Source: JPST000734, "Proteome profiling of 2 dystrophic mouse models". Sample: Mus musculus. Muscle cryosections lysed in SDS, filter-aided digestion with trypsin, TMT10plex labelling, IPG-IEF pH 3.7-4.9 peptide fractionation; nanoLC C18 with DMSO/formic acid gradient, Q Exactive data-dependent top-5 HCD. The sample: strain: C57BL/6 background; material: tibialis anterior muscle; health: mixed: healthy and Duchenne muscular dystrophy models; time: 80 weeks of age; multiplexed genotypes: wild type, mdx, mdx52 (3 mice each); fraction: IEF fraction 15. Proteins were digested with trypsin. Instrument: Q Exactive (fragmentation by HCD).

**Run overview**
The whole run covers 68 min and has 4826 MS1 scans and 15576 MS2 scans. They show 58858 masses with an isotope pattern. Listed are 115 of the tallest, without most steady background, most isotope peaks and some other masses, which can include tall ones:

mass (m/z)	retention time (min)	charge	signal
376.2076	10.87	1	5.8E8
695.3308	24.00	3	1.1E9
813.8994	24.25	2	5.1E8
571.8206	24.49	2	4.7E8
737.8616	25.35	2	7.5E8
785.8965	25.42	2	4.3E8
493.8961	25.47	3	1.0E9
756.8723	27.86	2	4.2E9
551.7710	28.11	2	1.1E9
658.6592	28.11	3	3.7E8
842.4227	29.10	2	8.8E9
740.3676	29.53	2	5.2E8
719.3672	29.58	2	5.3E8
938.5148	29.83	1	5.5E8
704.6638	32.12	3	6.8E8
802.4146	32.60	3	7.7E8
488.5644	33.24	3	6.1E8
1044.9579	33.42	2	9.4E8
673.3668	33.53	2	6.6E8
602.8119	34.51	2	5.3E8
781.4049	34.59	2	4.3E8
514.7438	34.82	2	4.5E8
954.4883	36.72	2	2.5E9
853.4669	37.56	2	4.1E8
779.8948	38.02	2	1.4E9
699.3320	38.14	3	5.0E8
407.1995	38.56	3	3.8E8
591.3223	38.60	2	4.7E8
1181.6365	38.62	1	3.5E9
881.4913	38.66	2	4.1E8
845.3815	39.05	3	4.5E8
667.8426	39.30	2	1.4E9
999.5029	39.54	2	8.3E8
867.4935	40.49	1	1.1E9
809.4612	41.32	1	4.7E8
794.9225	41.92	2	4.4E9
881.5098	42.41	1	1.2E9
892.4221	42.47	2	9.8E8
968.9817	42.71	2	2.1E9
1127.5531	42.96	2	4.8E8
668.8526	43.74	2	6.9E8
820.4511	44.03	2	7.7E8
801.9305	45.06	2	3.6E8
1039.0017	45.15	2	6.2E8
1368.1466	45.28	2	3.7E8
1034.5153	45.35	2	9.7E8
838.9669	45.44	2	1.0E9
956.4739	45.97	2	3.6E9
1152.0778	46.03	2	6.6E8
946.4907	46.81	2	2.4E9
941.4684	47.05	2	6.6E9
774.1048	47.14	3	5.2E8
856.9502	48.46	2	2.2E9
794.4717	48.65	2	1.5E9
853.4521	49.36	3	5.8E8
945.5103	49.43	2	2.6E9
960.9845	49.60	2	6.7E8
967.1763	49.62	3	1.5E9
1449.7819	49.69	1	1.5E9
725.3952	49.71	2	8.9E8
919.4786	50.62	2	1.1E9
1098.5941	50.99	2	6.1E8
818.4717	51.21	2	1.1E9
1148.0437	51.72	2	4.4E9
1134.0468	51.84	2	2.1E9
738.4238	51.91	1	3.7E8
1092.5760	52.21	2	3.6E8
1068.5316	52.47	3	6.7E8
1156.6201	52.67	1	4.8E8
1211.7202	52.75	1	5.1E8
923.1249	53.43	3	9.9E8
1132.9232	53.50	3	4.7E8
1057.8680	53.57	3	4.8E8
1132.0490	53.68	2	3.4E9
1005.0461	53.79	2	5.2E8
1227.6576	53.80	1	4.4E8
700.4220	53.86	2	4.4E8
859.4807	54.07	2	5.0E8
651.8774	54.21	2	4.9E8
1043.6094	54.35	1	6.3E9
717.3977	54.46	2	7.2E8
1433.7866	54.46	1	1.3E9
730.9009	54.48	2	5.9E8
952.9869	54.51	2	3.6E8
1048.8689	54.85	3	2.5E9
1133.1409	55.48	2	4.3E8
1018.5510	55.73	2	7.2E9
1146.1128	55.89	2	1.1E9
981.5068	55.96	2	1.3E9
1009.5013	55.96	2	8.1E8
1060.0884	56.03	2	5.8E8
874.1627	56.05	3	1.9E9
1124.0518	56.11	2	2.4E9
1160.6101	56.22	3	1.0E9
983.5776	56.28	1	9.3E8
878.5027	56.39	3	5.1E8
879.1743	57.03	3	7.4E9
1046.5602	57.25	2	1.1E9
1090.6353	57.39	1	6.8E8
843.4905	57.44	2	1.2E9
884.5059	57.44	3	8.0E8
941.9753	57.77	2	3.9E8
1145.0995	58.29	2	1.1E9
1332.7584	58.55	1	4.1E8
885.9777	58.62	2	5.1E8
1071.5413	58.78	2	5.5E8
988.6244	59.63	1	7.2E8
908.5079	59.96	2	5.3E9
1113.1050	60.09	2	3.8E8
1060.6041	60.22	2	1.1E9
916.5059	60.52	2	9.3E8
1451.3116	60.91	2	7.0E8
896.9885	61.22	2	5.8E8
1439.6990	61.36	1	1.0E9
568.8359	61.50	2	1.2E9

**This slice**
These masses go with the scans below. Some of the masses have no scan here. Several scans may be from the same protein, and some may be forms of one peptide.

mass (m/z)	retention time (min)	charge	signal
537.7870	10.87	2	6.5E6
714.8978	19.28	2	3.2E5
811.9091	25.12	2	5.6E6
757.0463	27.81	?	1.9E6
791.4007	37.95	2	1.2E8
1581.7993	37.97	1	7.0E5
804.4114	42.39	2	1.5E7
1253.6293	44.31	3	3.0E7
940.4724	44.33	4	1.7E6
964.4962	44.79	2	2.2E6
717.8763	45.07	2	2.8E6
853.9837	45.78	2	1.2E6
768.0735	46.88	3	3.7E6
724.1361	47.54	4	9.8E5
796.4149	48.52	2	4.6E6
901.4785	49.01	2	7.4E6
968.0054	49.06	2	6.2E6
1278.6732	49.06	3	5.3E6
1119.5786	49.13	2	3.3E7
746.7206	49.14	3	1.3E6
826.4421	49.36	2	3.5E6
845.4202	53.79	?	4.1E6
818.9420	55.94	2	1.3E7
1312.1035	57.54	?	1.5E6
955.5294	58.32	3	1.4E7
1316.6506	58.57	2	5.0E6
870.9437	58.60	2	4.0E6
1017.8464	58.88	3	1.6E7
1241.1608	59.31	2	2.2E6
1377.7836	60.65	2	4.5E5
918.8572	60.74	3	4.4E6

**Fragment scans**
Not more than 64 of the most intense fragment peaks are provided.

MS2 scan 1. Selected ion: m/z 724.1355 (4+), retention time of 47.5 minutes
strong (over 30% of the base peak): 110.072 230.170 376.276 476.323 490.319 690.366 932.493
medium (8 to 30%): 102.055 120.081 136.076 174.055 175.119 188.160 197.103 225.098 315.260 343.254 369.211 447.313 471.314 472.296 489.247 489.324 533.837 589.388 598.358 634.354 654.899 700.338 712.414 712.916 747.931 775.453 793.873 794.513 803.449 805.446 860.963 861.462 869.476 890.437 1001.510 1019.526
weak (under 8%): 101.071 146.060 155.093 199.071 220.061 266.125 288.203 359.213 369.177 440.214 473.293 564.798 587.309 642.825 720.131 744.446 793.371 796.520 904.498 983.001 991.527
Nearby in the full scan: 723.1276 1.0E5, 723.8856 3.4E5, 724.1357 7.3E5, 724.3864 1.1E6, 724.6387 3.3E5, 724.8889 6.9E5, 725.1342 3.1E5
Assigned peaks: 376.276 is y(1) +K(+229.16), 447.313 is y(2) +A, 476.323 is y(4)^2+ +FK(+229.16), 533.837 is y(5)^2+ +D, 598.358 is y(6)^2+ +E, 654.899 is y(7)^2+ +I, 712.414 is y(8)^2+ +D, 747.931 is y(9)^2+ +A, 805.446 is y(10)^2+ +D, 869.476 is y(11)^2+ +Q, 343.254 is b(1) +(+229.16)-I, 472.296 is b(2) +E, 690.366 is b(3) +W(+31.99), 803.449 is b(4) +L, 932.493 is b(5) +E, 1019.526 is b(6) +S, 642.825 is b(8)^2+ +HQ, 700.338 is b(9)^2+ +D, 793.371 is b(11)^2+ +AD, 860.963 is y(11)-NH3^2+, 1001.510 is b(6)-H2O, 315.260 is a(1), 775.453 is a(4), 904.498 is a(5), 991.527 is a(6), 197.103 is int. SH-CO, 225.098 is int. SH, 266.125 is int. HQ, 101.071 is imm(Q), 102.055 is imm(E), 110.072 is imm(H), 120.081 is imm(F), 230.170 is tag ion, 712.916 is y(8)^2+ M+1, 793.873 is b(11)^2+ M+1, 861.462 is y(11)-NH3^2+ M+1
Candidates, best first:
* (+229.16)-IEW(+31.99)LESHQDADIEDFK(+229.16)AK(+229.16): probable
Protein: Endoplasmic reticulum chaperone BiP (Hspa5, P20029)

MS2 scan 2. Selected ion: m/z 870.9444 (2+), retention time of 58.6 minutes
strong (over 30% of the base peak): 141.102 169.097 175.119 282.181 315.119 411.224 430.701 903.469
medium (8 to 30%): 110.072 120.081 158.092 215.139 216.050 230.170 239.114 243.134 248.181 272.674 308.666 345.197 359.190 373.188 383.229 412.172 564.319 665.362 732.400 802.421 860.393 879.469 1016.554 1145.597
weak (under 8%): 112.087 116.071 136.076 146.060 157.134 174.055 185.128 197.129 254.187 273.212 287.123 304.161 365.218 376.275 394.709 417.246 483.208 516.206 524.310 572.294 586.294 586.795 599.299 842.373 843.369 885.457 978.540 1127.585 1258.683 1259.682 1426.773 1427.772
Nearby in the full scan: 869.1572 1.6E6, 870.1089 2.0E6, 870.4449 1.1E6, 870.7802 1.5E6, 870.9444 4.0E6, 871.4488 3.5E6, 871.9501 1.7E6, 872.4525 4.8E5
Assigned peaks: none made
Candidates, best first: unknown

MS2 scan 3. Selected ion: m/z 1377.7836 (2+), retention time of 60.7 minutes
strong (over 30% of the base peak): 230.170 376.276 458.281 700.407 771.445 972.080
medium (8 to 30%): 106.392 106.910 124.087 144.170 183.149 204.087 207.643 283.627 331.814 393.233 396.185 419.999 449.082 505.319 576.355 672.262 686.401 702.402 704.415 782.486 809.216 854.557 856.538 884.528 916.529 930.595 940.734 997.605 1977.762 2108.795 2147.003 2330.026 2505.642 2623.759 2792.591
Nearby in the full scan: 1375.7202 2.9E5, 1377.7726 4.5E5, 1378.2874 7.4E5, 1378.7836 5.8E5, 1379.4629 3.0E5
Assigned peaks: 376.276 is y(1) +K(+229.16), 505.319 is y(2) +E, 576.355 is y(3) +A, 704.415 is y(4) +Q, 458.281 is b(1) +(+229.16)-K(+100.02), 700.407 is b(3) +LE, 771.445 is b(4) +A, 884.528 is b(5) +L, 997.605 is b(6) +L, 686.401 is y(4)-H2O, 856.538 is a(5), 230.170 is tag ion
Candidates, best first:
* (+229.16)-K(+100.02)LEALLQGGEVEEVILQAEK(+229.16): probable
Protein: NADH dehydrogenase [ubiquinone] 1 alpha subcomplex subunit 5 (Ndufa5, Q9CPP6)

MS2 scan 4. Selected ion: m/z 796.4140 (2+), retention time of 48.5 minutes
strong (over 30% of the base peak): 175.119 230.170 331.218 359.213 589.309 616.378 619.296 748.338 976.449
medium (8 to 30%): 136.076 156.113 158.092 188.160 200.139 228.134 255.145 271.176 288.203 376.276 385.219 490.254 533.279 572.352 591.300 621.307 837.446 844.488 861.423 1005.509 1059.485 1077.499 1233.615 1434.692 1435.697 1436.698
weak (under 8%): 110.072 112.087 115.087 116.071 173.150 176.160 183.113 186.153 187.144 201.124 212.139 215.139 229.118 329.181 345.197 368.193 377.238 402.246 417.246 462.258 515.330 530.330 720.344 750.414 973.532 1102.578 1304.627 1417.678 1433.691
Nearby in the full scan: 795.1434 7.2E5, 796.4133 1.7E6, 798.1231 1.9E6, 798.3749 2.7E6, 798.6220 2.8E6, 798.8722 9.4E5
Assigned peaks: 175.119 is y(1) +R, 288.203 is y(2) +I, 402.246 is y(3) +N, 515.330 is y(4) +L, 616.378 is y(5) +T, 844.488 is y(7) +LD, 973.532 is y(8) +E, 1102.578 is y(9) +E, 1233.615 is y(10) +M, 359.213 is b(1) +(+229.16)-E, 490.254 is b(2) +M, 619.296 is b(3) +E, 748.338 is b(4) +E, 861.423 is b(5) +L, 976.449 is b(6) +D, 1077.499 is b(7) +T, 1304.627 is b(9) +LN, 158.092 is y(1)-NH3, 271.176 is y(2)-NH3, 385.219 is y(3)-NH3, 1059.485 is b(7)-H2O, 331.218 is a(1), 462.258 is a(2), 591.300 is a(3), 720.344 is a(4), 187.144 is int. TL-CO, 200.139 is int. LN-CO, 201.124 is int. LD-CO, 215.139 is int. TL, 228.134 is int. LN, 229.118 is int. LD, 329.181 is int. TLN, 112.087 is imm(R-NH3), 230.170 is tag ion
Candidates, best first:
* (+229.16)-EMEELDTLNIR: secure
Protein: DDB1- and CUL4-associated factor 6 (Dcaf6, Q9DC22)

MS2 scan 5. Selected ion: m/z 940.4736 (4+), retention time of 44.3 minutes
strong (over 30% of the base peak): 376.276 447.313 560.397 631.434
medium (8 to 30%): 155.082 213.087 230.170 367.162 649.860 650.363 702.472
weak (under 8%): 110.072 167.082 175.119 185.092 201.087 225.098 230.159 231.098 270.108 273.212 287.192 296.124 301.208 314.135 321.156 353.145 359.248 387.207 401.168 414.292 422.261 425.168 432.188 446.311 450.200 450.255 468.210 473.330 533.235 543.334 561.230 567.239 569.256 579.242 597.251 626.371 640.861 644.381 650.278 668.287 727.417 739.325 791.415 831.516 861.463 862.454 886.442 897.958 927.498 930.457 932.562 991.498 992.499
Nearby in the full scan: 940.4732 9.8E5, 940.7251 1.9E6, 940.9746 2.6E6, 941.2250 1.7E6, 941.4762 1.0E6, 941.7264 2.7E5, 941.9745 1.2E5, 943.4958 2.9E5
Assigned peaks: 376.276 is y(1) +K(+229.16), 447.313 is y(2) +A, 560.397 is y(3) +L, 631.434 is y(4) +A, 702.472 is y(5) +A, 831.516 is y(6) +E, 932.562 is y(7) +T, 649.860 is y(11)^2+, 301.208 is b(1) +(+229.16)-A, 414.292 is b(2) +L, 543.334 is b(3) +E, 644.381 is b(4) +T, 791.415 is b(5) +M(+15.99), 862.454 is b(6) +A, 991.498 is b(7) +E, 886.442 is b(14)^2+, 359.248 is y(1)-NH3, 640.861 is y(11)-H2O^2+, 626.371 is b(4)-H2O, 727.417 is b(5)-CH4SO, 927.498 is b(7)-CH4SO, 273.212 is a(1), 155.082 is int. PG, 167.082 is int. SP-H2O, 185.092 is int. SP, 201.087 is int. AE, 213.087 is int. PD, 225.098 is int. HS, 231.098 is int. ET, 270.108 is int. GPD, 296.124 is int. PDT-H2O, 314.135 is int. PDT, 367.162 is int. PGPD, 401.168 is int. PSTD, 468.210 is int. PGPDT, 597.251 is int. PGPDTE, 110.072 is imm(H), 230.170 is tag ion, 650.363 is y(11)^2+ M+1
Candidates, best first:
* (+229.16)-ALETM(+15.99)AEQTTDVVHSPSTDTTPGPDTEAALAK(+229.16): secure
Protein: Microtubule-associated protein 4 (Map4, P27546)

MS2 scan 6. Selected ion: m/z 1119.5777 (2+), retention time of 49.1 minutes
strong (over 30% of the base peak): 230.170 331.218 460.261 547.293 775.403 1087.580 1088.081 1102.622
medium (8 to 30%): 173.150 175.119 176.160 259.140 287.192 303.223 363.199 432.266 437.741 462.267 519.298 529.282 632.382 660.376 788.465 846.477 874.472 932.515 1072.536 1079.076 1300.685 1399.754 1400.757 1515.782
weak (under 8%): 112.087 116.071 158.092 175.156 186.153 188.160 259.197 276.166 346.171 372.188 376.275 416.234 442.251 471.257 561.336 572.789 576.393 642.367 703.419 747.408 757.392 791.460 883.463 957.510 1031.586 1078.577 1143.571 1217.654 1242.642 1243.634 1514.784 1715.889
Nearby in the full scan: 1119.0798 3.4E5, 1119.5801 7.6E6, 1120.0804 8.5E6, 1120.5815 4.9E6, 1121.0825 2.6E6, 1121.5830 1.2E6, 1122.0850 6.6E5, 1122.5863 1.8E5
Assigned peaks: 175.119 is y(1) +R, 276.166 is y(2) +T, 363.199 is y(3) +S, 462.267 is y(4) +V, 561.336 is y(5) +V, 788.465 is y(7) +NI, 932.515 is y(9) +GS, 1031.586 is y(10) +V, 1102.622 is y(11) +A, 1217.654 is y(12) +D, 331.218 is b(1) +(+229.16)-T, 460.261 is b(2) +E, 547.293 is b(3) +S, 660.376 is b(4) +I, 775.403 is b(5) +D, 874.472 is b(6) +V, 158.092 is y(1)-NH3, 259.140 is y(2)-NH3, 346.171 is y(3)-NH3, 1300.685 is y(13)-CH4SO, 1399.754 is y(14)-CH4SO, 1514.784 is y(15)-CH4SO, 442.251 is b(2)-H2O, 529.282 is b(3)-H2O, 642.367 is b(4)-H2O, 757.392 is b(5)-H2O, 957.510 is b(7)-CH4SO, 1072.536 is b(8)-CH4SO, 1143.571 is b(9)-CH4SO, 1242.642 is b(10)-CH4SO, 303.223 is a(1), 432.266 is a(2), 519.298 is a(3), 632.382 is a(4), 747.408 is a(5), 846.477 is a(6), 1087.580 is p-CH4SO^2+, 372.188 is int. GSNI, 112.087 is imm(R-NH3), 230.170 is tag ion, 1088.081 is p-CH4SO^2+ M+1, 1400.757 is y(14)-CH4SO M+1, 1515.782 is y(15)-CH4SO M+1
Candidates, best first:
* (+229.16)-TESIDVM(+15.99)DAVGSNIVVSTR: secure
Protein: NADH-ubiquinone oxidoreductase 75 kDa subunit, mitochondrial (Ndufs1, Q91VD9)

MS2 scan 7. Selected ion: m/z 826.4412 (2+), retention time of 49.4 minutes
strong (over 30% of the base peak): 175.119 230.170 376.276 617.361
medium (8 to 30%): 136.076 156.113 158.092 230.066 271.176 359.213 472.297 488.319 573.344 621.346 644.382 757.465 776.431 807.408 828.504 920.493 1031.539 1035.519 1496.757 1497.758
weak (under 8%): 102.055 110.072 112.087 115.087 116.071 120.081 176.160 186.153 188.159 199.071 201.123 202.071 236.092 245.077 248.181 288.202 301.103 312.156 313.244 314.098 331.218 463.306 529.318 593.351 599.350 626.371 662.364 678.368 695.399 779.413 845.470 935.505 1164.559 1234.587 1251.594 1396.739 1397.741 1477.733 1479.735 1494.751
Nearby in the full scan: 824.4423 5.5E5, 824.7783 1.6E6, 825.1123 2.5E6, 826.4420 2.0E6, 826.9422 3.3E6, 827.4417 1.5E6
Assigned peaks: 175.119 is y(1) +R, 288.202 is y(2) +L, 488.319 is y(4) +SL, 617.361 is y(5) +E, 845.470 is y(7) +LD, 1031.539 is y(9) +GE, 621.346 is b(2) +(+229.16)-YK(+100.02), 678.368 is b(3) +G, 807.408 is b(4) +E, 920.493 is b(5) +L, 1035.519 is b(6) +D, 1164.559 is b(7) +E, 1251.594 is b(8) +S, 158.092 is y(1)-NH3, 271.176 is y(2)-NH3, 599.350 is y(5)-H2O, 593.351 is a(2), 779.413 is a(4), 102.055 is imm(E), 112.087 is imm(R-NH3), 136.076 is imm(Y), 230.170 is tag ion
Candidates, best first:
* (+229.16)-YK(+100.02)GELDESLLR: probable
Protein: Myomesin-1 (Myom1, Q62234)

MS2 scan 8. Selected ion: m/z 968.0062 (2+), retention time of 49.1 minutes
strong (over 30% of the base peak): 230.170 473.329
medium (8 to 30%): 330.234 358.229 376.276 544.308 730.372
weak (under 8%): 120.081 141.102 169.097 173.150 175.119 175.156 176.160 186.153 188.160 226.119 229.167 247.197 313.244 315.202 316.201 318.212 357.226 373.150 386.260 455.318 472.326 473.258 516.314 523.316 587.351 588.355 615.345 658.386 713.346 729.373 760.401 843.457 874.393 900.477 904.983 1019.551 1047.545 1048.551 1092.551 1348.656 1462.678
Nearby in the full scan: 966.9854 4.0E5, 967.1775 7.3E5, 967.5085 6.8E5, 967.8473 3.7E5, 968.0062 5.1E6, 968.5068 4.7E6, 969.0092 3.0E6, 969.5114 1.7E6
Assigned peaks: 376.276 is y(1) +K(+229.16), 473.329 is y(2) +P, 588.355 is y(3) +D, 760.401 is y(5) +GD, 1092.551 is y(8) +GFQ, 358.229 is b(1) +(+229.16)-Q, 544.308 is b(2) +W, 615.345 is b(3) +A, 730.372 is b(4) +D, 843.457 is b(5) +I, 900.477 is b(6) +G, 1047.545 is b(7) +F, 1462.678 is b(11), 455.318 is y(2)-H2O, 713.346 is b(4)-NH3, 330.234 is a(1), 516.314 is a(2), 587.351 is a(3), 1019.551 is a(7), 373.150 is int. WAD, 120.081 is imm(F), 230.170 is tag ion, 1048.551 is b(7) M+1
Candidates, best first:
* (+229.16)-QWADIGFQGDDPK(+229.16): secure
Protein: ELMO domain-containing protein 2 (Elmod2, Q8BGF6)

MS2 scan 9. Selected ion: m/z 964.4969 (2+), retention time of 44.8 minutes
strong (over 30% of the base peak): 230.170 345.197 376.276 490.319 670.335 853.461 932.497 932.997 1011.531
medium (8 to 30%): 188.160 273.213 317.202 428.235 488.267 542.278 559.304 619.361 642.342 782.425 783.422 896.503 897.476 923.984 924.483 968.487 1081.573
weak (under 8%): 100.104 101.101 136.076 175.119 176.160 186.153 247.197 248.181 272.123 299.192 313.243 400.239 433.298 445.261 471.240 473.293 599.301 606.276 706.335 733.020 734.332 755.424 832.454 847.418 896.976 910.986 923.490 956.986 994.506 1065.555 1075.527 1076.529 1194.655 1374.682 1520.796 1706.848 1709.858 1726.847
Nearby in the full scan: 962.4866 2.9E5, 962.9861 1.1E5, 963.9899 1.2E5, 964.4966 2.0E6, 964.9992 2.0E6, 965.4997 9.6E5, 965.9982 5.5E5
Assigned peaks: 376.276 is y(1) +K(+229.16), 490.319 is y(2) +N, 619.361 is y(3) +E, 782.425 is y(4) +Y, 853.461 is y(5) +A, 968.487 is y(6) +D, 1081.573 is y(7) +L, 1194.655 is y(8) +I, 345.197 is b(1) +(+229.16)-D, 606.276 is b(3) +M(+15.99)N, 734.332 is b(4) +Q, 847.418 is b(5) +I, 1075.527 is b(7) +LD, 473.293 is y(2)-NH3, 428.235 is b(2)-CH4SO, 542.278 is b(3)-CH4SO, 670.335 is b(4)-CH4SO, 783.422 is b(5)-CH4SO, 896.503 is b(6)-CH4SO, 1011.531 is b(7)-CH4SO, 1374.682 is b(10)-CH4SO, 317.202 is a(1), 706.335 is a(4), 932.497 is p-CH4SO^2+, 136.076 is imm(Y), 230.170 is tag ion, 932.997 is p-CH4SO^2+ M+1, 1076.529 is b(7) M+1
Candidates, best first:
* (+229.16)-DM(+15.99)NQILDAYENK(+229.16): secure
Protein: Tryptophan--tRNA ligase, cytoplasmic (Wars1, P32921)

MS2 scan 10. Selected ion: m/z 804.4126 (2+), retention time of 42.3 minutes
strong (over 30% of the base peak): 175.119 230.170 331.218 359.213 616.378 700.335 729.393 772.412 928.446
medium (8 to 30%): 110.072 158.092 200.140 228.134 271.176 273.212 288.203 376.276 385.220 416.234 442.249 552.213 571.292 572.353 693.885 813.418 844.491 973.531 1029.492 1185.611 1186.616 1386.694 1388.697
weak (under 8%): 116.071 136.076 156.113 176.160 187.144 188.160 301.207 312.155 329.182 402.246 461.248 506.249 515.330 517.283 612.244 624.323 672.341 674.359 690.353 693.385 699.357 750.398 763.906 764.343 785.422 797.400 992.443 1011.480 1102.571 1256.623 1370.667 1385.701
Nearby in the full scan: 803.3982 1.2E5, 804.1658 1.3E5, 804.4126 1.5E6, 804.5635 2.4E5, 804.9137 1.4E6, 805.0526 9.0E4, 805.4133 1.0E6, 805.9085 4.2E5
Against scan 4, the neutral mass is about 16.00 Da heavier. Recurring here: scan 4's y(1), y(2), y(3), y(4), y(5), y(7), y(8) and y(9). Shifted by that mass: that scan's b(2) to 506.249, b(6) to 992.443.
Assigned peaks: 175.119 is y(1) +R, 288.203 is y(2) +I, 402.246 is y(3) +N, 515.330 is y(4) +L, 616.378 is y(5) +T, 844.491 is y(7) +LD, 973.531 is y(8) +E, 1102.571 is y(9) +E, 359.213 is b(1) +(+229.16)-E, 506.249 is b(2) +M(+15.99), 992.443 is b(6), 158.092 is y(1)-NH3, 271.176 is y(2)-NH3, 385.220 is y(3)-NH3, 1185.611 is y(10)-CH4SO, 442.249 is b(2)-CH4SO, 571.292 is b(3)-CH4SO, 700.335 is b(4)-CH4SO, 813.418 is b(5)-CH4SO, 928.446 is b(6)-CH4SO, 1029.492 is b(7)-CH4SO, 1256.623 is b(9)-CH4SO, 331.218 is a(1), 772.412 is p-CH4SO^2+, 329.182 is int. TLN, 230.170 is tag ion, 1186.616 is y(10)-CH4SO M+1
Candidates, best first:
* (+229.16)-EM(+15.99)EELDTLNIR: secure
Protein: DDB1- and CUL4-associated factor 6 (Dcaf6, Q9DC22)

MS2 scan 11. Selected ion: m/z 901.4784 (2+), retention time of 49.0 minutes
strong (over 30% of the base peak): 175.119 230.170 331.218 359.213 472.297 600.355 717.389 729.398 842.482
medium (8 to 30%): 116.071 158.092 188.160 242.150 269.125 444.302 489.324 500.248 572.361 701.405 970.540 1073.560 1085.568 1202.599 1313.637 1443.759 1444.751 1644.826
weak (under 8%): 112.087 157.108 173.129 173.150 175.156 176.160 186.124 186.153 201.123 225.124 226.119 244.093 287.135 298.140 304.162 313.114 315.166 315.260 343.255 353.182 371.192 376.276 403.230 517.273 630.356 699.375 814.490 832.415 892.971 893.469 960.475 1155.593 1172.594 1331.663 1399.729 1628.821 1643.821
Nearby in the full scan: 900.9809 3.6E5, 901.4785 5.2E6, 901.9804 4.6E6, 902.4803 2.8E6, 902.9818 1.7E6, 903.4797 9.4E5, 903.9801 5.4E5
Assigned peaks: 175.119 is y(1) +R, 304.162 is y(2) +E, 403.230 is y(3) +V, 517.273 is y(4) +N, 630.356 is y(5) +L, 717.389 is y(6) +S, 832.415 is y(7) +D, 960.475 is y(8) +Q, 1073.560 is y(9) +L, 1202.599 is y(10) +E, 359.213 is b(1) +(+229.16)-E, 472.297 is b(2) +L, 600.355 is b(3) +Q, 729.398 is b(4) +E, 842.482 is b(5) +L, 970.540 is b(6) +Q, 1085.568 is b(7) +D, 1172.594 is b(8) +S, 1399.729 is b(10) +LN, 157.108 is y(1)-H2O, 158.092 is y(1)-NH3, 287.135 is y(2)-NH3, 500.248 is y(4)-NH3, 699.375 is y(6)-H2O, 1313.637 is y(11)-NH3, 331.218 is a(1), 444.302 is a(2), 572.361 is a(3), 701.405 is a(4), 814.490 is a(5), 892.971 is p-NH3^2+, 173.129 is int. SL-CO, 201.123 is int. SL, 242.150 is int. LQ, 244.093 is int. QD, 315.166 is int. SLN, 353.182 is int. LQE-H2O, 371.192 is int. LQE, 112.087 is imm(R-NH3), 230.170 is tag ion, 893.469 is p-NH3^2+ M+1
Candidates, best first:
* (+229.16)-ELQELQDSLNVER: secure
Protein: Nucleoprotein TPR (Tpr, F6ZDS4)

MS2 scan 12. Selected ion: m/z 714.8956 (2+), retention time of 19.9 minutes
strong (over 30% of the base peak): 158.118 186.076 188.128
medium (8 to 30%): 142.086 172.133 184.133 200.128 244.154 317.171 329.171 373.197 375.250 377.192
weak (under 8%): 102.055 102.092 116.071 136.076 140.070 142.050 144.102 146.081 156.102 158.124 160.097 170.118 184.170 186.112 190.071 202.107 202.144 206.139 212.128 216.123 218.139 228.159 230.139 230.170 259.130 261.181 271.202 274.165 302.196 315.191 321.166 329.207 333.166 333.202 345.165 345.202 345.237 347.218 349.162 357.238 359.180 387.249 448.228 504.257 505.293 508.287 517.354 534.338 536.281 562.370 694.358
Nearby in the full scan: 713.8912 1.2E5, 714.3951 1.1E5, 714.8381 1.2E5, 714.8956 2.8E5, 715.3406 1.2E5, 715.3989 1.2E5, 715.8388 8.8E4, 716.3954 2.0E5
Assigned peaks: none made
Candidates, best first: unknown

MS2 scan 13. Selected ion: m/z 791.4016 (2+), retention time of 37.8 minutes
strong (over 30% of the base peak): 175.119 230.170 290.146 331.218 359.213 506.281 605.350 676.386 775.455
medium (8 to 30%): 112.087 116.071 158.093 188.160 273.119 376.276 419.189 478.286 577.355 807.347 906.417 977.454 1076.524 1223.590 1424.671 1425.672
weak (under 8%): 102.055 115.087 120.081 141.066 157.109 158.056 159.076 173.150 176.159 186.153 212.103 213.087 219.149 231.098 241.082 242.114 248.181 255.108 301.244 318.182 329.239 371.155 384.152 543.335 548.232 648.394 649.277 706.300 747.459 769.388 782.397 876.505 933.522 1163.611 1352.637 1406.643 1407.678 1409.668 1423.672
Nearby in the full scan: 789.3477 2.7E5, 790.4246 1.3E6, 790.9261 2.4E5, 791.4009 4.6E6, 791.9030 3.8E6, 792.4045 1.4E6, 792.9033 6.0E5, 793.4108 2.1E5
Assigned peaks: 175.119 is y(1) +R, 290.146 is y(2) +D, 419.189 is y(3) +E, 548.232 is y(4) +E, 649.277 is y(5) +T, 706.300 is y(6) +G, 807.347 is y(7) +T, 906.417 is y(8) +V, 977.454 is y(9) +A, 1076.524 is y(10) +V, 1223.590 is y(11) +F, 359.213 is b(1) +(+229.16)-E, 506.281 is b(2) +F, 605.350 is b(3) +V, 676.386 is b(4) +A, 775.455 is b(5) +V, 876.505 is b(6) +T, 933.522 is b(7) +G, 1163.611 is b(9) +TE, 1407.678 is b(11) +ED, 157.109 is y(1)-H2O, 158.093 is y(1)-NH3, 273.119 is y(2)-NH3, 331.218 is a(1), 478.286 is a(2), 577.355 is a(3), 648.394 is a(4), 747.459 is a(5), 782.397 is p-H2O^2+, 141.066 is int. TG-H2O, 159.076 is int. TG, 213.087 is int. TE-H2O, 231.098 is int. TE, 318.182 is int. FVA, 102.055 is imm(E), 112.087 is imm(R-NH3), 120.081 is imm(F), 230.170 is tag ion
Candidates, best first:
* (+229.16)-EFVAVTGTEEDR: secure
Protein: NSFL1 cofactor p47 (Nsfl1c, Q9CZ44)

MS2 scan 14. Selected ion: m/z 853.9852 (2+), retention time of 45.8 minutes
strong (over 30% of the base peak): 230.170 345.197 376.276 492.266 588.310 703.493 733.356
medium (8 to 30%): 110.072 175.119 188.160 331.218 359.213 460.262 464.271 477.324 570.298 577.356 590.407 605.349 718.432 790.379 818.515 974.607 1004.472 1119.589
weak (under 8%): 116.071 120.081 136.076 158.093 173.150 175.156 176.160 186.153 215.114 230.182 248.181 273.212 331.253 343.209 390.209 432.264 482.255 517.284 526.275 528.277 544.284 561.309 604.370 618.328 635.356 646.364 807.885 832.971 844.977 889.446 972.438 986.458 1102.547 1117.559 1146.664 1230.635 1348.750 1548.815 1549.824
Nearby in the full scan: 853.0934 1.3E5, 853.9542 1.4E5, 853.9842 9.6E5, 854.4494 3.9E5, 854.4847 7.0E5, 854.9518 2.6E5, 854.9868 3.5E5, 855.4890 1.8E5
Assigned peaks: 376.276 is y(1) +K(+229.16), 477.324 is y(2) +T, 590.407 is y(3) +L, 703.493 is y(4) +L, 818.515 is y(5) +D, 331.218 is b(1) +(+229.16)-T, 432.264 is b(2) +T, 790.379 is b(6), 889.446 is b(7) +V, 1004.472 is b(8) +D, 1117.559 is b(9) +L, 1230.635 is b(10) +L, 986.458 is b(8)-H2O, 844.977 is p-H2O^2+, 230.170 is tag ion
Candidates, best first:
* (+229.16)-TTGDGEVDLLTK(+229.16): favoured
* (+229.16)-TTGDEGVDLLTK(+229.16): outside chance
The peaks leave doubt about the order of one residue pair.
Protein: ATP-binding cassette sub-family F member 2 (Abcf2, Q99LE6), if the peptide is right

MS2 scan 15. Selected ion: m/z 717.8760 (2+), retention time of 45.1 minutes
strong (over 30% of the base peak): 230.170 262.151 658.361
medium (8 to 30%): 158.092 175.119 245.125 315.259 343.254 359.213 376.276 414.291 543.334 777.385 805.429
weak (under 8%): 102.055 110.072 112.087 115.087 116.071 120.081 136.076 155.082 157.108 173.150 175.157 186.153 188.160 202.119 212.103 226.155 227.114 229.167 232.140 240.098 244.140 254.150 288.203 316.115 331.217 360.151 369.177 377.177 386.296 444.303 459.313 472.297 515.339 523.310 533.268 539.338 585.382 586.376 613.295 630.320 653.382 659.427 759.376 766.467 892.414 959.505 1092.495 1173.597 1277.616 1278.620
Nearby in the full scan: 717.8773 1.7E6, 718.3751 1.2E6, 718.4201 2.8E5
Assigned peaks: 175.119 is y(1) +R, 262.151 is y(2) +S, 377.177 is y(3) +D, 533.268 is y(5) +GV, 630.320 is y(6) +P, 777.385 is y(7) +F, 892.414 is y(8) +D, 1092.495 is y(10) +AE, 343.254 is b(1) +(+229.16)-I, 414.291 is b(2) +A, 543.334 is b(3) +E, 658.361 is b(4) +D, 805.429 is b(5) +F, 959.505 is b(7) +PG, 1173.597 is b(9) +VD, 157.108 is y(1)-H2O, 158.092 is y(1)-NH3, 244.140 is y(2)-H2O, 245.125 is y(2)-NH3, 360.151 is y(3)-NH3, 613.295 is y(6)-NH3, 759.376 is y(7)-H2O, 315.259 is a(1), 386.296 is a(2), 515.339 is a(3), 155.082 is int. PG, 254.150 is int. PGV, 316.115 is int. AED, 369.177 is int. PGVD, 102.055 is imm(E), 112.087 is imm(R-NH3), 120.081 is imm(F), 230.170 is tag ion
Candidates, best first:
* (+229.16)-IAEDFPGVDSR: secure
Protein: Stromelysin-1 (Mmp3, P28862)

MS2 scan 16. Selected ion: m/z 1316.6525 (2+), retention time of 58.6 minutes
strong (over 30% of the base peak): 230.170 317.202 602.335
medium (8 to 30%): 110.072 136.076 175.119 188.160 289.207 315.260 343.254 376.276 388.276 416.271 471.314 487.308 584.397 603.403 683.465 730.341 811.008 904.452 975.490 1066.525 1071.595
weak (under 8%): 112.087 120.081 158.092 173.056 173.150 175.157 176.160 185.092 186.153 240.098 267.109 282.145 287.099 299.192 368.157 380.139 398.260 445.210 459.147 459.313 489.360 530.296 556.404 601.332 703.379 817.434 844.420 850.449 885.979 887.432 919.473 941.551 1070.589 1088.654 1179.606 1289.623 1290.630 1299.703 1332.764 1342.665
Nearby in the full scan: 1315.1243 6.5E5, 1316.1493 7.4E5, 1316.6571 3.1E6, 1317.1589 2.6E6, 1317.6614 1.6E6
Assigned peaks: 175.119 is y(1) +R, 904.452 is y(8), 975.490 is y(9) +A, 1289.623 is y(11) +WQ, 317.202 is b(1) +(+229.16)-S, 416.271 is b(2) +V, 487.308 is b(3) +A, 602.335 is b(4) +D, 703.379 is b(5) +T, 850.449 is b(6) +F, 1066.525 is b(8) +SE, 1179.606 is b(9) +L, 1342.665 is b(10) +Y, 158.092 is y(1)-NH3, 887.432 is y(8)-NH3, 398.260 is b(2)-H2O, 919.473 is b(7)-H2O, 289.207 is a(1), 388.276 is a(2), 459.313 is a(3), 173.056 is int. GD, 185.092 is int. PS, 282.145 is int. PPS, 445.210 is int. PPSY, 112.087 is imm(R-NH3), 120.081 is imm(F), 136.076 is imm(Y), 230.170 is tag ion, 1290.630 is y(11) M+1
Candidates, best first:
* (+229.16)-SVADTFSELYWQAPPSYLGDR isolated at M+1: secure
Protein: Laminin subunit alpha-5 (Lama5, Q61001)

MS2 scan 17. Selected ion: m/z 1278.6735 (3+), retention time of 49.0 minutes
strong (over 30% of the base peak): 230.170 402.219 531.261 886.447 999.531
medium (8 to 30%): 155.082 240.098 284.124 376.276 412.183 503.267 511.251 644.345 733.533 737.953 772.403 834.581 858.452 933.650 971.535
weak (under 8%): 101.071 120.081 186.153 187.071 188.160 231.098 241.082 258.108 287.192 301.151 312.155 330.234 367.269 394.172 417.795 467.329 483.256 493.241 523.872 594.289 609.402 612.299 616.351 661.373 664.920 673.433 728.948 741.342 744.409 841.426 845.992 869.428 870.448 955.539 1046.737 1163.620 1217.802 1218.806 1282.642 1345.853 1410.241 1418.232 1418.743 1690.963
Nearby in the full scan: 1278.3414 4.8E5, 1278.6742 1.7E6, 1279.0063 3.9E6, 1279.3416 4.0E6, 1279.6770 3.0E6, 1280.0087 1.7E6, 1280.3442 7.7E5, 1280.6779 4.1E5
Assigned peaks: 376.276 is y(1) +K(+229.16), 733.533 is y(2) +K(+229.16), 367.269 is y(2)^2+, 834.581 is y(3) +T, 417.795 is y(3)^2+, 933.650 is y(4) +V, 467.329 is y(4)^2+, 1046.737 is y(5) +I, 523.872 is y(5)^2+, 1217.802 is y(7) +GN, 609.402 is y(7)^2+, 1345.853 is y(8) +Q, 673.433 is y(8)^2+, 737.953 is y(9)^2+ +E, 1690.963 is y(11) +TD, 845.992 is y(11)^2+, 1418.232 is y(21)^2+, 287.192 is b(1) +(+229.16)-G, 402.219 is b(2) +D, 531.261 is b(3) +E, 644.345 is b(4) +L, 772.403 is b(5) +Q, 886.447 is b(6) +N, 999.531 is b(7) +I, 1282.642 is b(10) +PGE, 664.920 is y(8)-NH3^2+, 728.948 is y(9)-H2O^2+, 869.428 is b(6)-NH3, 503.267 is a(3), 616.351 is a(4), 744.409 is a(5), 858.452 is a(6), 971.535 is a(7), 155.082 is int. PG, 187.071 is int. GE, 231.098 is int. TE, 240.098 is int. EQ-H2O, 258.108 is int. EQ, 284.124 is int. PGE, 412.183 is int. PGEQ, 511.251 is int. PGEQV, 612.299 is int. PGEQVT, 101.071 is imm(Q), 120.081 is imm(F), 230.170 is tag ion, 1218.806 is y(7) M+1, 1418.743 is y(21)^2+ M+1
Candidates, best first:
* (+229.16)-GDELQNIPGEQVTEEQFTDEQGNIVTK(+229.16)K(+229.16): secure
Protein: Ankyrin-1 (Ank1, Q02357)

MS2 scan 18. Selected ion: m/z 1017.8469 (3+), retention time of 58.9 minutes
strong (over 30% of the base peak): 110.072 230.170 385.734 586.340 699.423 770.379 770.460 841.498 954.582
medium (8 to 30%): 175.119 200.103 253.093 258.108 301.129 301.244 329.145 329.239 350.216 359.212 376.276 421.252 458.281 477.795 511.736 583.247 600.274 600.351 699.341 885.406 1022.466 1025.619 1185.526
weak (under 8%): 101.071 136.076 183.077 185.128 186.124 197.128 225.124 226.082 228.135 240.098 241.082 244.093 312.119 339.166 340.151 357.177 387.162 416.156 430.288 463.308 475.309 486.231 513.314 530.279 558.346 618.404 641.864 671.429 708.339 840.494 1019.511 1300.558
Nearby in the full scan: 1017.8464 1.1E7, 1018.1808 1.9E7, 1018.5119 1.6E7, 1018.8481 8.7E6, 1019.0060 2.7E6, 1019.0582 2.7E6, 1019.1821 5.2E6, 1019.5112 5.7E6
Assigned peaks: 175.119 is y(1) +R, 387.162 is y(3) +N(-17.03)D, 486.231 is y(4) +V, 600.274 is y(5) +N, 699.341 is y(6) +V, 770.379 is y(7) +A, 885.406 is y(8) +D, 1022.466 is y(9) +H, 511.736 is y(9)^2+, 1185.526 is y(10) +Y, 1300.558 is y(11) +D, 329.239 is b(1) +(+229.16)-V, 458.281 is b(2) +E, 586.340 is b(3) +Q, 699.423 is b(4) +I, 770.460 is b(5) +A, 841.498 is b(6) +A, 954.582 is b(7) +I, 1025.619 is b(8) +A, 583.247 is y(5)-NH3, 301.244 is a(1), 430.288 is a(2), 558.346 is a(3), 671.429 is a(4), 185.128 is int. IA, 200.103 is int. AQ, 226.082 is int. NE-H2O, 228.135 is int. LN, 240.098 is int. EQ-H2O, 244.093 is int. NE, 253.093 is int. HD, 258.108 is int. EQ, 301.129 is int. YH, 312.119 is int. VN(-17.03)D, 329.145 is int. AQE, 339.166 is int. ELN-H2O, 357.177 is int. ELN, 416.156 is int. DYH, 101.071 is imm(Q), 110.072 is imm(H), 136.076 is imm(Y), 230.170 is tag ion
Candidates, best first:
* (+229.16)-VEQIAAIAQELNELDYHDAVNVN(-17.03)DR: uncertain
* (+229.16)-VEQIAAIAQELNELDYHDAVN(-17.03)VNDR: outside chance
The site of the modification is ambiguous.
Protein: Alpha-actinin-2 (Actn2, Q9JI91), if the peptide is right

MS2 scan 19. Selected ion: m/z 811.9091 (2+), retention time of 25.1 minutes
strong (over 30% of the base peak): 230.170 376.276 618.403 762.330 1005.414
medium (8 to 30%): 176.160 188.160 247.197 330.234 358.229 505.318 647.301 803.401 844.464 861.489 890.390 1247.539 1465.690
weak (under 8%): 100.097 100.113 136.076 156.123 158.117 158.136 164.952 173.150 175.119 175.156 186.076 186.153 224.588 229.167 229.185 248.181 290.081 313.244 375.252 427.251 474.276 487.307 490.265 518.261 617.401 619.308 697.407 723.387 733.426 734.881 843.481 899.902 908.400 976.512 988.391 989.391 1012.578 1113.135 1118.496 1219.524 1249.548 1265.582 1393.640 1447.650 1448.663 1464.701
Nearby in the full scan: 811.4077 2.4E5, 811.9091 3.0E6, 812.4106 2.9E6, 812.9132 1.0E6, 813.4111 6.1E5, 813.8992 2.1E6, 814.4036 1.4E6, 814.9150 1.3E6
Assigned peaks: 376.276 is y(1) +K(+229.16), 505.318 is y(2) +E, 618.403 is y(3) +L, 733.426 is y(4) +D, 861.489 is y(5) +Q, 976.512 is y(6) +D, 1265.582 is y(8) +C(+57.02)E, 358.229 is b(1) +(+229.16)-Q, 518.261 is b(2) +C(+57.02), 647.301 is b(3) +E, 762.330 is b(4) +D, 890.390 is b(5) +Q, 1005.414 is b(6) +D, 1118.496 is b(7) +L, 1247.539 is b(8) +E, 487.307 is y(2)-H2O, 843.481 is y(5)-H2O, 844.464 is y(5)-NH3, 988.391 is b(6)-NH3, 330.234 is a(1), 490.265 is a(2), 619.308 is a(3), 803.401 is p-NH3^2+, 290.081 is int. C(+57.02)E, 230.170 is tag ion, 989.391 is b(6)-NH3 M+1
Candidates, best first:
* (+229.16)-QC(+57.02)EDQDLEK(+229.16): secure
Protein: Complement component C7 (C7, D3YXF5)

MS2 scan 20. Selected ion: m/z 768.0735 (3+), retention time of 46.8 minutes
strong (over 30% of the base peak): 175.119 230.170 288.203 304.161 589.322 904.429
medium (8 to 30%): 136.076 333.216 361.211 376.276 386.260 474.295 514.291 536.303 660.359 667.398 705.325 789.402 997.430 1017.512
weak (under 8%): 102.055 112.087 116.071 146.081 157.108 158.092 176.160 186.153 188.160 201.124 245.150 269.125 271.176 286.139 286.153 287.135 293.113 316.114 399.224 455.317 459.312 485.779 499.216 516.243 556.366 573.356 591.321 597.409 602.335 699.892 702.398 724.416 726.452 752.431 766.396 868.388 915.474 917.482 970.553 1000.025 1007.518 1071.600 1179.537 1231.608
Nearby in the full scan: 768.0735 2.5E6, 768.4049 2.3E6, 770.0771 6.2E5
Assigned peaks: 175.119 is y(1) +R, 304.161 is y(2) +E, 516.243 is y(4) +PD, 970.553 is y(6) +PK(+229.16), 485.779 is y(6)^2+, 1071.600 is y(7) +T, 536.303 is y(7)^2+, 699.892 is y(10)^2+ +IVN(+0.98), 361.211 is b(1) +(+229.16)-M, 474.295 is b(2) +L, 589.322 is b(3) +D, 660.359 is b(4) +A, 789.402 is b(5) +E, 904.429 is b(6) +D, 1017.512 is b(7) +I, 1231.608 is b(9) +VN(+0.98), 1000.025 is b(14)^2+, 157.108 is y(1)-H2O, 158.092 is y(1)-NH3, 286.153 is y(2)-H2O, 287.135 is y(2)-NH3, 499.216 is y(4)-NH3, 333.216 is a(1), 316.114 is int. DAE, 455.317 is int. PK(+229.16), 556.366 is int. TPK(+229.16), 667.398 is int. PK(+229.16)PD, 102.055 is imm(E), 112.087 is imm(R-NH3), 230.170 is tag ion
Candidates, best first:
* (+229.16)-MLDAEDIVN(+0.98)TPK(+229.16)PDER: secure
Protein: Alpha-actinin-2 (Actn2, Q9JI91)

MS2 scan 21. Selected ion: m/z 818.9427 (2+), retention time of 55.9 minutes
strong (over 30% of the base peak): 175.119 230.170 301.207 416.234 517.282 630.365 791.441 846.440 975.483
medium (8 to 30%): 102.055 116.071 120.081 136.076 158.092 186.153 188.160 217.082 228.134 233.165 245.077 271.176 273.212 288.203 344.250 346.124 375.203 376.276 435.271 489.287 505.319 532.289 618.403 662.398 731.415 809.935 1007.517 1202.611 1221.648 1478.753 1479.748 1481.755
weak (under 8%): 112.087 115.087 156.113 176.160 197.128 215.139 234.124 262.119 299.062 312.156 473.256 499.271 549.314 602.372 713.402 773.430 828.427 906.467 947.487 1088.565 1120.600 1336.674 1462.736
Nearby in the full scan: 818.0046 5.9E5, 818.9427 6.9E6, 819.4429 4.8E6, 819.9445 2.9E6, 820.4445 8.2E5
Assigned peaks: 175.119 is y(1) +R, 288.203 is y(2) +L, 435.271 is y(3) +F, 549.314 is y(4) +N, 662.398 is y(5) +I, 791.441 is y(6) +E, 906.467 is y(7) +D, 1007.517 is y(8) +T, 1120.600 is y(9) +L, 1221.648 is y(10) +T, 1336.674 is y(11) +D, 301.207 is b(1) +(+229.16)-A, 416.234 is b(2) +D, 517.282 is b(3) +T, 630.365 is b(4) +L, 731.415 is b(5) +T, 846.440 is b(6) +D, 975.483 is b(7) +E, 1088.565 is b(8) +I, 1202.611 is b(9) +N, 158.092 is y(1)-NH3, 271.176 is y(2)-NH3, 532.289 is y(4)-NH3, 773.430 is y(6)-H2O, 499.271 is b(3)-H2O, 713.402 is b(5)-H2O, 828.427 is b(6)-H2O, 273.212 is a(1), 489.287 is a(3), 602.372 is a(4), 947.487 is a(7), 809.935 is p-H2O^2+, 197.128 is int. TL-H2O, 215.139 is int. TL, 217.082 is int. DT, 228.134 is int. IN, 234.124 is int. NF-CO, 245.077 is int. DE, 262.119 is int. NF, 346.124 is int. TDE, 375.203 is int. INF, 102.055 is imm(E), 112.087 is imm(R-NH3), 120.081 is imm(F), 230.170 is tag ion
Candidates, best first:
* (+229.16)-ADTLTDEINFLR: secure
Protein: Keratin, type II cytoskeletal 6B (KRT6B, P04259, Homo sapiens) (or a close relative), a common contaminant

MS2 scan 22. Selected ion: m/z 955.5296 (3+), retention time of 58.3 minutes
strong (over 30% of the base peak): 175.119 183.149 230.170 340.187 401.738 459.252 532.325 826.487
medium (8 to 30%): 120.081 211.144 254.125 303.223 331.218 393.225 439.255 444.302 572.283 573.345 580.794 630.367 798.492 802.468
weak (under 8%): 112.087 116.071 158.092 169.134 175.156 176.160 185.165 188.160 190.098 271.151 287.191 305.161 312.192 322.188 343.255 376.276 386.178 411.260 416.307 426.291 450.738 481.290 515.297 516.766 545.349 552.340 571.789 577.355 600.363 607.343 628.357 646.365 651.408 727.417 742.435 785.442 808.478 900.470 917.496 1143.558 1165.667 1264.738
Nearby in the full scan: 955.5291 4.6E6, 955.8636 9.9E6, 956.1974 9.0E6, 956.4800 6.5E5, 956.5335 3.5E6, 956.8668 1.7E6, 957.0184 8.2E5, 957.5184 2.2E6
Assigned peaks: 175.119 is y(1) +R, 322.188 is y(2) +F, 532.325 is y(4) +PI, 802.468 is y(6) +NR, 401.738 is y(6)^2+, 917.496 is y(7) +D, 459.252 is y(7)^2+, 516.766 is y(8)^2+ +N(+0.98), 580.794 is y(9)^2+ +Q, 331.218 is b(1) +(+229.16)-T, 444.302 is b(2) +L, 573.345 is b(3) +E, 630.367 is b(4) +G, 727.417 is b(5) +P, 826.487 is b(6) +V, 1165.667 is b(9) +PLE, 1264.738 is b(10) +V, 158.092 is y(1)-NH3, 305.161 is y(2)-NH3, 515.297 is y(4)-NH3, 785.442 is y(6)-NH3, 393.225 is y(6)-NH3^2+, 900.470 is y(7)-NH3, 450.738 is y(7)-NH3^2+, 1143.558 is y(9)-NH3, 571.789 is y(9)-H2O^2+, 572.283 is y(9)-NH3^2+, 426.291 is b(2)-H2O, 808.478 is b(6)-H2O, 303.223 is a(1), 416.307 is a(2), 545.349 is a(3), 798.492 is a(6), 183.149 is int. PL-CO, 211.144 is int. PL, 271.151 is int. NR, 340.187 is int. PLE, 386.178 is int. DNR, 439.255 is int. VPLE, 481.290 is int. NRPI, 552.340 is int. PLEVI, 651.408 is int. PLEVIV, 112.087 is imm(R-NH3), 120.081 is imm(F), 230.170 is tag ion
Candidates, best first:
* (+229.16)-TLEGPVPLEVIVIDQN(+0.98)DNRPIFR: secure
Protein: Cadherin-13 (Cdh13, Q9WTR5)

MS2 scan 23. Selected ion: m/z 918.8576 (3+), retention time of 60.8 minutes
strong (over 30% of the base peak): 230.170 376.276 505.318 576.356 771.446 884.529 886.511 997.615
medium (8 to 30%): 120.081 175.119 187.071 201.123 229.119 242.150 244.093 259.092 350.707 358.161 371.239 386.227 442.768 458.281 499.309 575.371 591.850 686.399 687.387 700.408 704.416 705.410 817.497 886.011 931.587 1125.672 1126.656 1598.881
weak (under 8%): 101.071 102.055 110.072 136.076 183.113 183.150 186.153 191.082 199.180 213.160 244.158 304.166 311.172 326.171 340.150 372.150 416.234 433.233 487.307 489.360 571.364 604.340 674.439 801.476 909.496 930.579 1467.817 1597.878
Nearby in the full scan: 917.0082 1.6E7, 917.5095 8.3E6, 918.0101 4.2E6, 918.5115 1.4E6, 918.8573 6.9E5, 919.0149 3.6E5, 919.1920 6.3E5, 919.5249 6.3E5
Same neutral mass as scan 3, at another charge and at about the same time. Recurring here: scan 3's b(3), b(4), b(5), b(6), y(1), y(2), y(3) and y(4).
Assigned peaks: 376.276 is y(1) +K(+229.16), 505.318 is y(2) +E, 576.356 is y(3) +A, 704.416 is y(4) +Q, 817.497 is y(5) +L, 930.579 is y(6) +I, 458.281 is b(1) +(+229.16)-K(+100.02), 571.364 is b(2) +L, 700.408 is b(3) +E, 350.707 is b(3)^2+, 771.446 is b(4) +A, 386.227 is b(4)^2+, 884.529 is b(5) +L, 442.768 is b(5)^2+, 997.615 is b(6) +L, 499.309 is b(6)^2+, 1125.672 is b(7) +Q, 591.850 is b(8)^2+ +G, 1467.817 is b(11) +GEV, 487.307 is y(2)-H2O, 244.158 is y(2)-H2O^2+, 686.399 is y(4)-H2O, 687.387 is y(4)-NH3, 187.071 is int. GE, 201.123 is int. EV-CO, 213.160 is int. VI, 229.119 is int. EV, 242.150 is int. LQ, 244.093 is int. GGE, 259.092 is int. EE, 340.150 is int. EVE-H2O, 358.161 is int. EVE, 372.150 is int. QGGE, 101.071 is imm(Q), 102.055 is imm(E), 230.170 is tag ion
Candidates, best first:
* (+229.16)-K(+100.02)LEALLQGGEVEEVILQAEK(+229.16): probable
Protein: NADH dehydrogenase [ubiquinone] 1 alpha subcomplex subunit 5 (Ndufa5, Q9CPP6)

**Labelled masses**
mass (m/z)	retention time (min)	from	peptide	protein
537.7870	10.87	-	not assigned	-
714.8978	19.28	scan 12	not assigned	-
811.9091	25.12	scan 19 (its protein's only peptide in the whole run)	(+229.16)-QC(+57.02)EDQDLEK(+229.16)	C7 (rests on one peptide)
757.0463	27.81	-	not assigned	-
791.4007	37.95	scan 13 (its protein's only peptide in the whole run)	(+229.16)-EFVAVTGTEEDR	Nsfl1c (rests on one peptide)
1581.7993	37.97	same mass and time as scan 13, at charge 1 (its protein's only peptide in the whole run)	(+229.16)-EFVAVTGTEEDR	Nsfl1c (rests on one peptide)
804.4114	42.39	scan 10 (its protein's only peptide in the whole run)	(+229.16)-EM(+15.99)EELDTLNIR	Dcaf6 (rests on one peptide)
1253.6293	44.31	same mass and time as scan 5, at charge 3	(+229.16)-ALETM(+15.99)AEQTTDVVHSPSTDTTPGPDTEAALAK(+229.16)	Map4
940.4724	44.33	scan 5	(+229.16)-ALETM(+15.99)AEQTTDVVHSPSTDTTPGPDTEAALAK(+229.16)	Map4
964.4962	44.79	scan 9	(+229.16)-DM(+15.99)NQILDAYENK(+229.16)	Wars1
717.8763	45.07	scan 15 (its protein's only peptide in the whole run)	(+229.16)-IAEDFPGVDSR	Mmp3 (rests on one peptide)
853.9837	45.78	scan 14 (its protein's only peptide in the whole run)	(+229.16)-TTGDGEVDLLTK(+229.16) (uncertain)	Abcf2, if the peptide is right (rests on one peptide)
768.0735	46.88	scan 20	(+229.16)-MLDAEDIVN(+0.98)TPK(+229.16)PDER	Actn2
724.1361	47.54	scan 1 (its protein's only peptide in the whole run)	(+229.16)-IEW(+31.99)LESHQDADIEDFK(+229.16)AK(+229.16)	Hspa5 (rests on one peptide)
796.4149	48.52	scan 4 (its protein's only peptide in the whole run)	(+229.16)-EMEELDTLNIR	Dcaf6 (rests on one peptide)
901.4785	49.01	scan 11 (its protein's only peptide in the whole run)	(+229.16)-ELQELQDSLNVER	Tpr (rests on one peptide)
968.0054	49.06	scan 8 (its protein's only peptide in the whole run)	(+229.16)-QWADIGFQGDDPK(+229.16)	Elmod2 (rests on one peptide)
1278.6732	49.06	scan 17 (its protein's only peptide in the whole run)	(+229.16)-GDELQNIPGEQVTEEQFTDEQGNIVTK(+229.16)K(+229.16)	Ank1 (rests on one peptide)
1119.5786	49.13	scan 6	(+229.16)-TESIDVM(+15.99)DAVGSNIVVSTR	Ndufs1
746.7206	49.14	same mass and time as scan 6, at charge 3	(+229.16)-TESIDVM(+15.99)DAVGSNIVVSTR	Ndufs1
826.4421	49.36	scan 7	(+229.16)-YK(+100.02)GELDESLLR	Myom1
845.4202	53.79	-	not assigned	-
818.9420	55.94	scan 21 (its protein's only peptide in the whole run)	(+229.16)-ADTLTDEINFLR	KRT6B of Homo sapiens (or a close relative), a contaminant (rests on one peptide)
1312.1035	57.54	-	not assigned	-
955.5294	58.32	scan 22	(+229.16)-TLEGPVPLEVIVIDQN(+0.98)DNRPIFR	Cdh13
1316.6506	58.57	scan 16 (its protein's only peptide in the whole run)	(+229.16)-SVADTFSELYWQAPPSYLGDR isolated at M+1	Lama5 (rests on one peptide)
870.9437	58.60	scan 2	not assigned	-
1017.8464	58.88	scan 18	(+229.16)-VEQIAAIAQELNELDYHDAVNVN(-17.03)DR (uncertain)	Actn2, if the peptide is right
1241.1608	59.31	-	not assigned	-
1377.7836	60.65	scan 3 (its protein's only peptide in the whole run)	(+229.16)-K(+100.02)LEALLQGGEVEEVILQAEK(+229.16)	Ndufa5 (rests on one peptide)
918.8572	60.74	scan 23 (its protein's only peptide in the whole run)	(+229.16)-K(+100.02)LEALLQGGEVEEVILQAEK(+229.16)	Ndufa5 (rests on one peptide)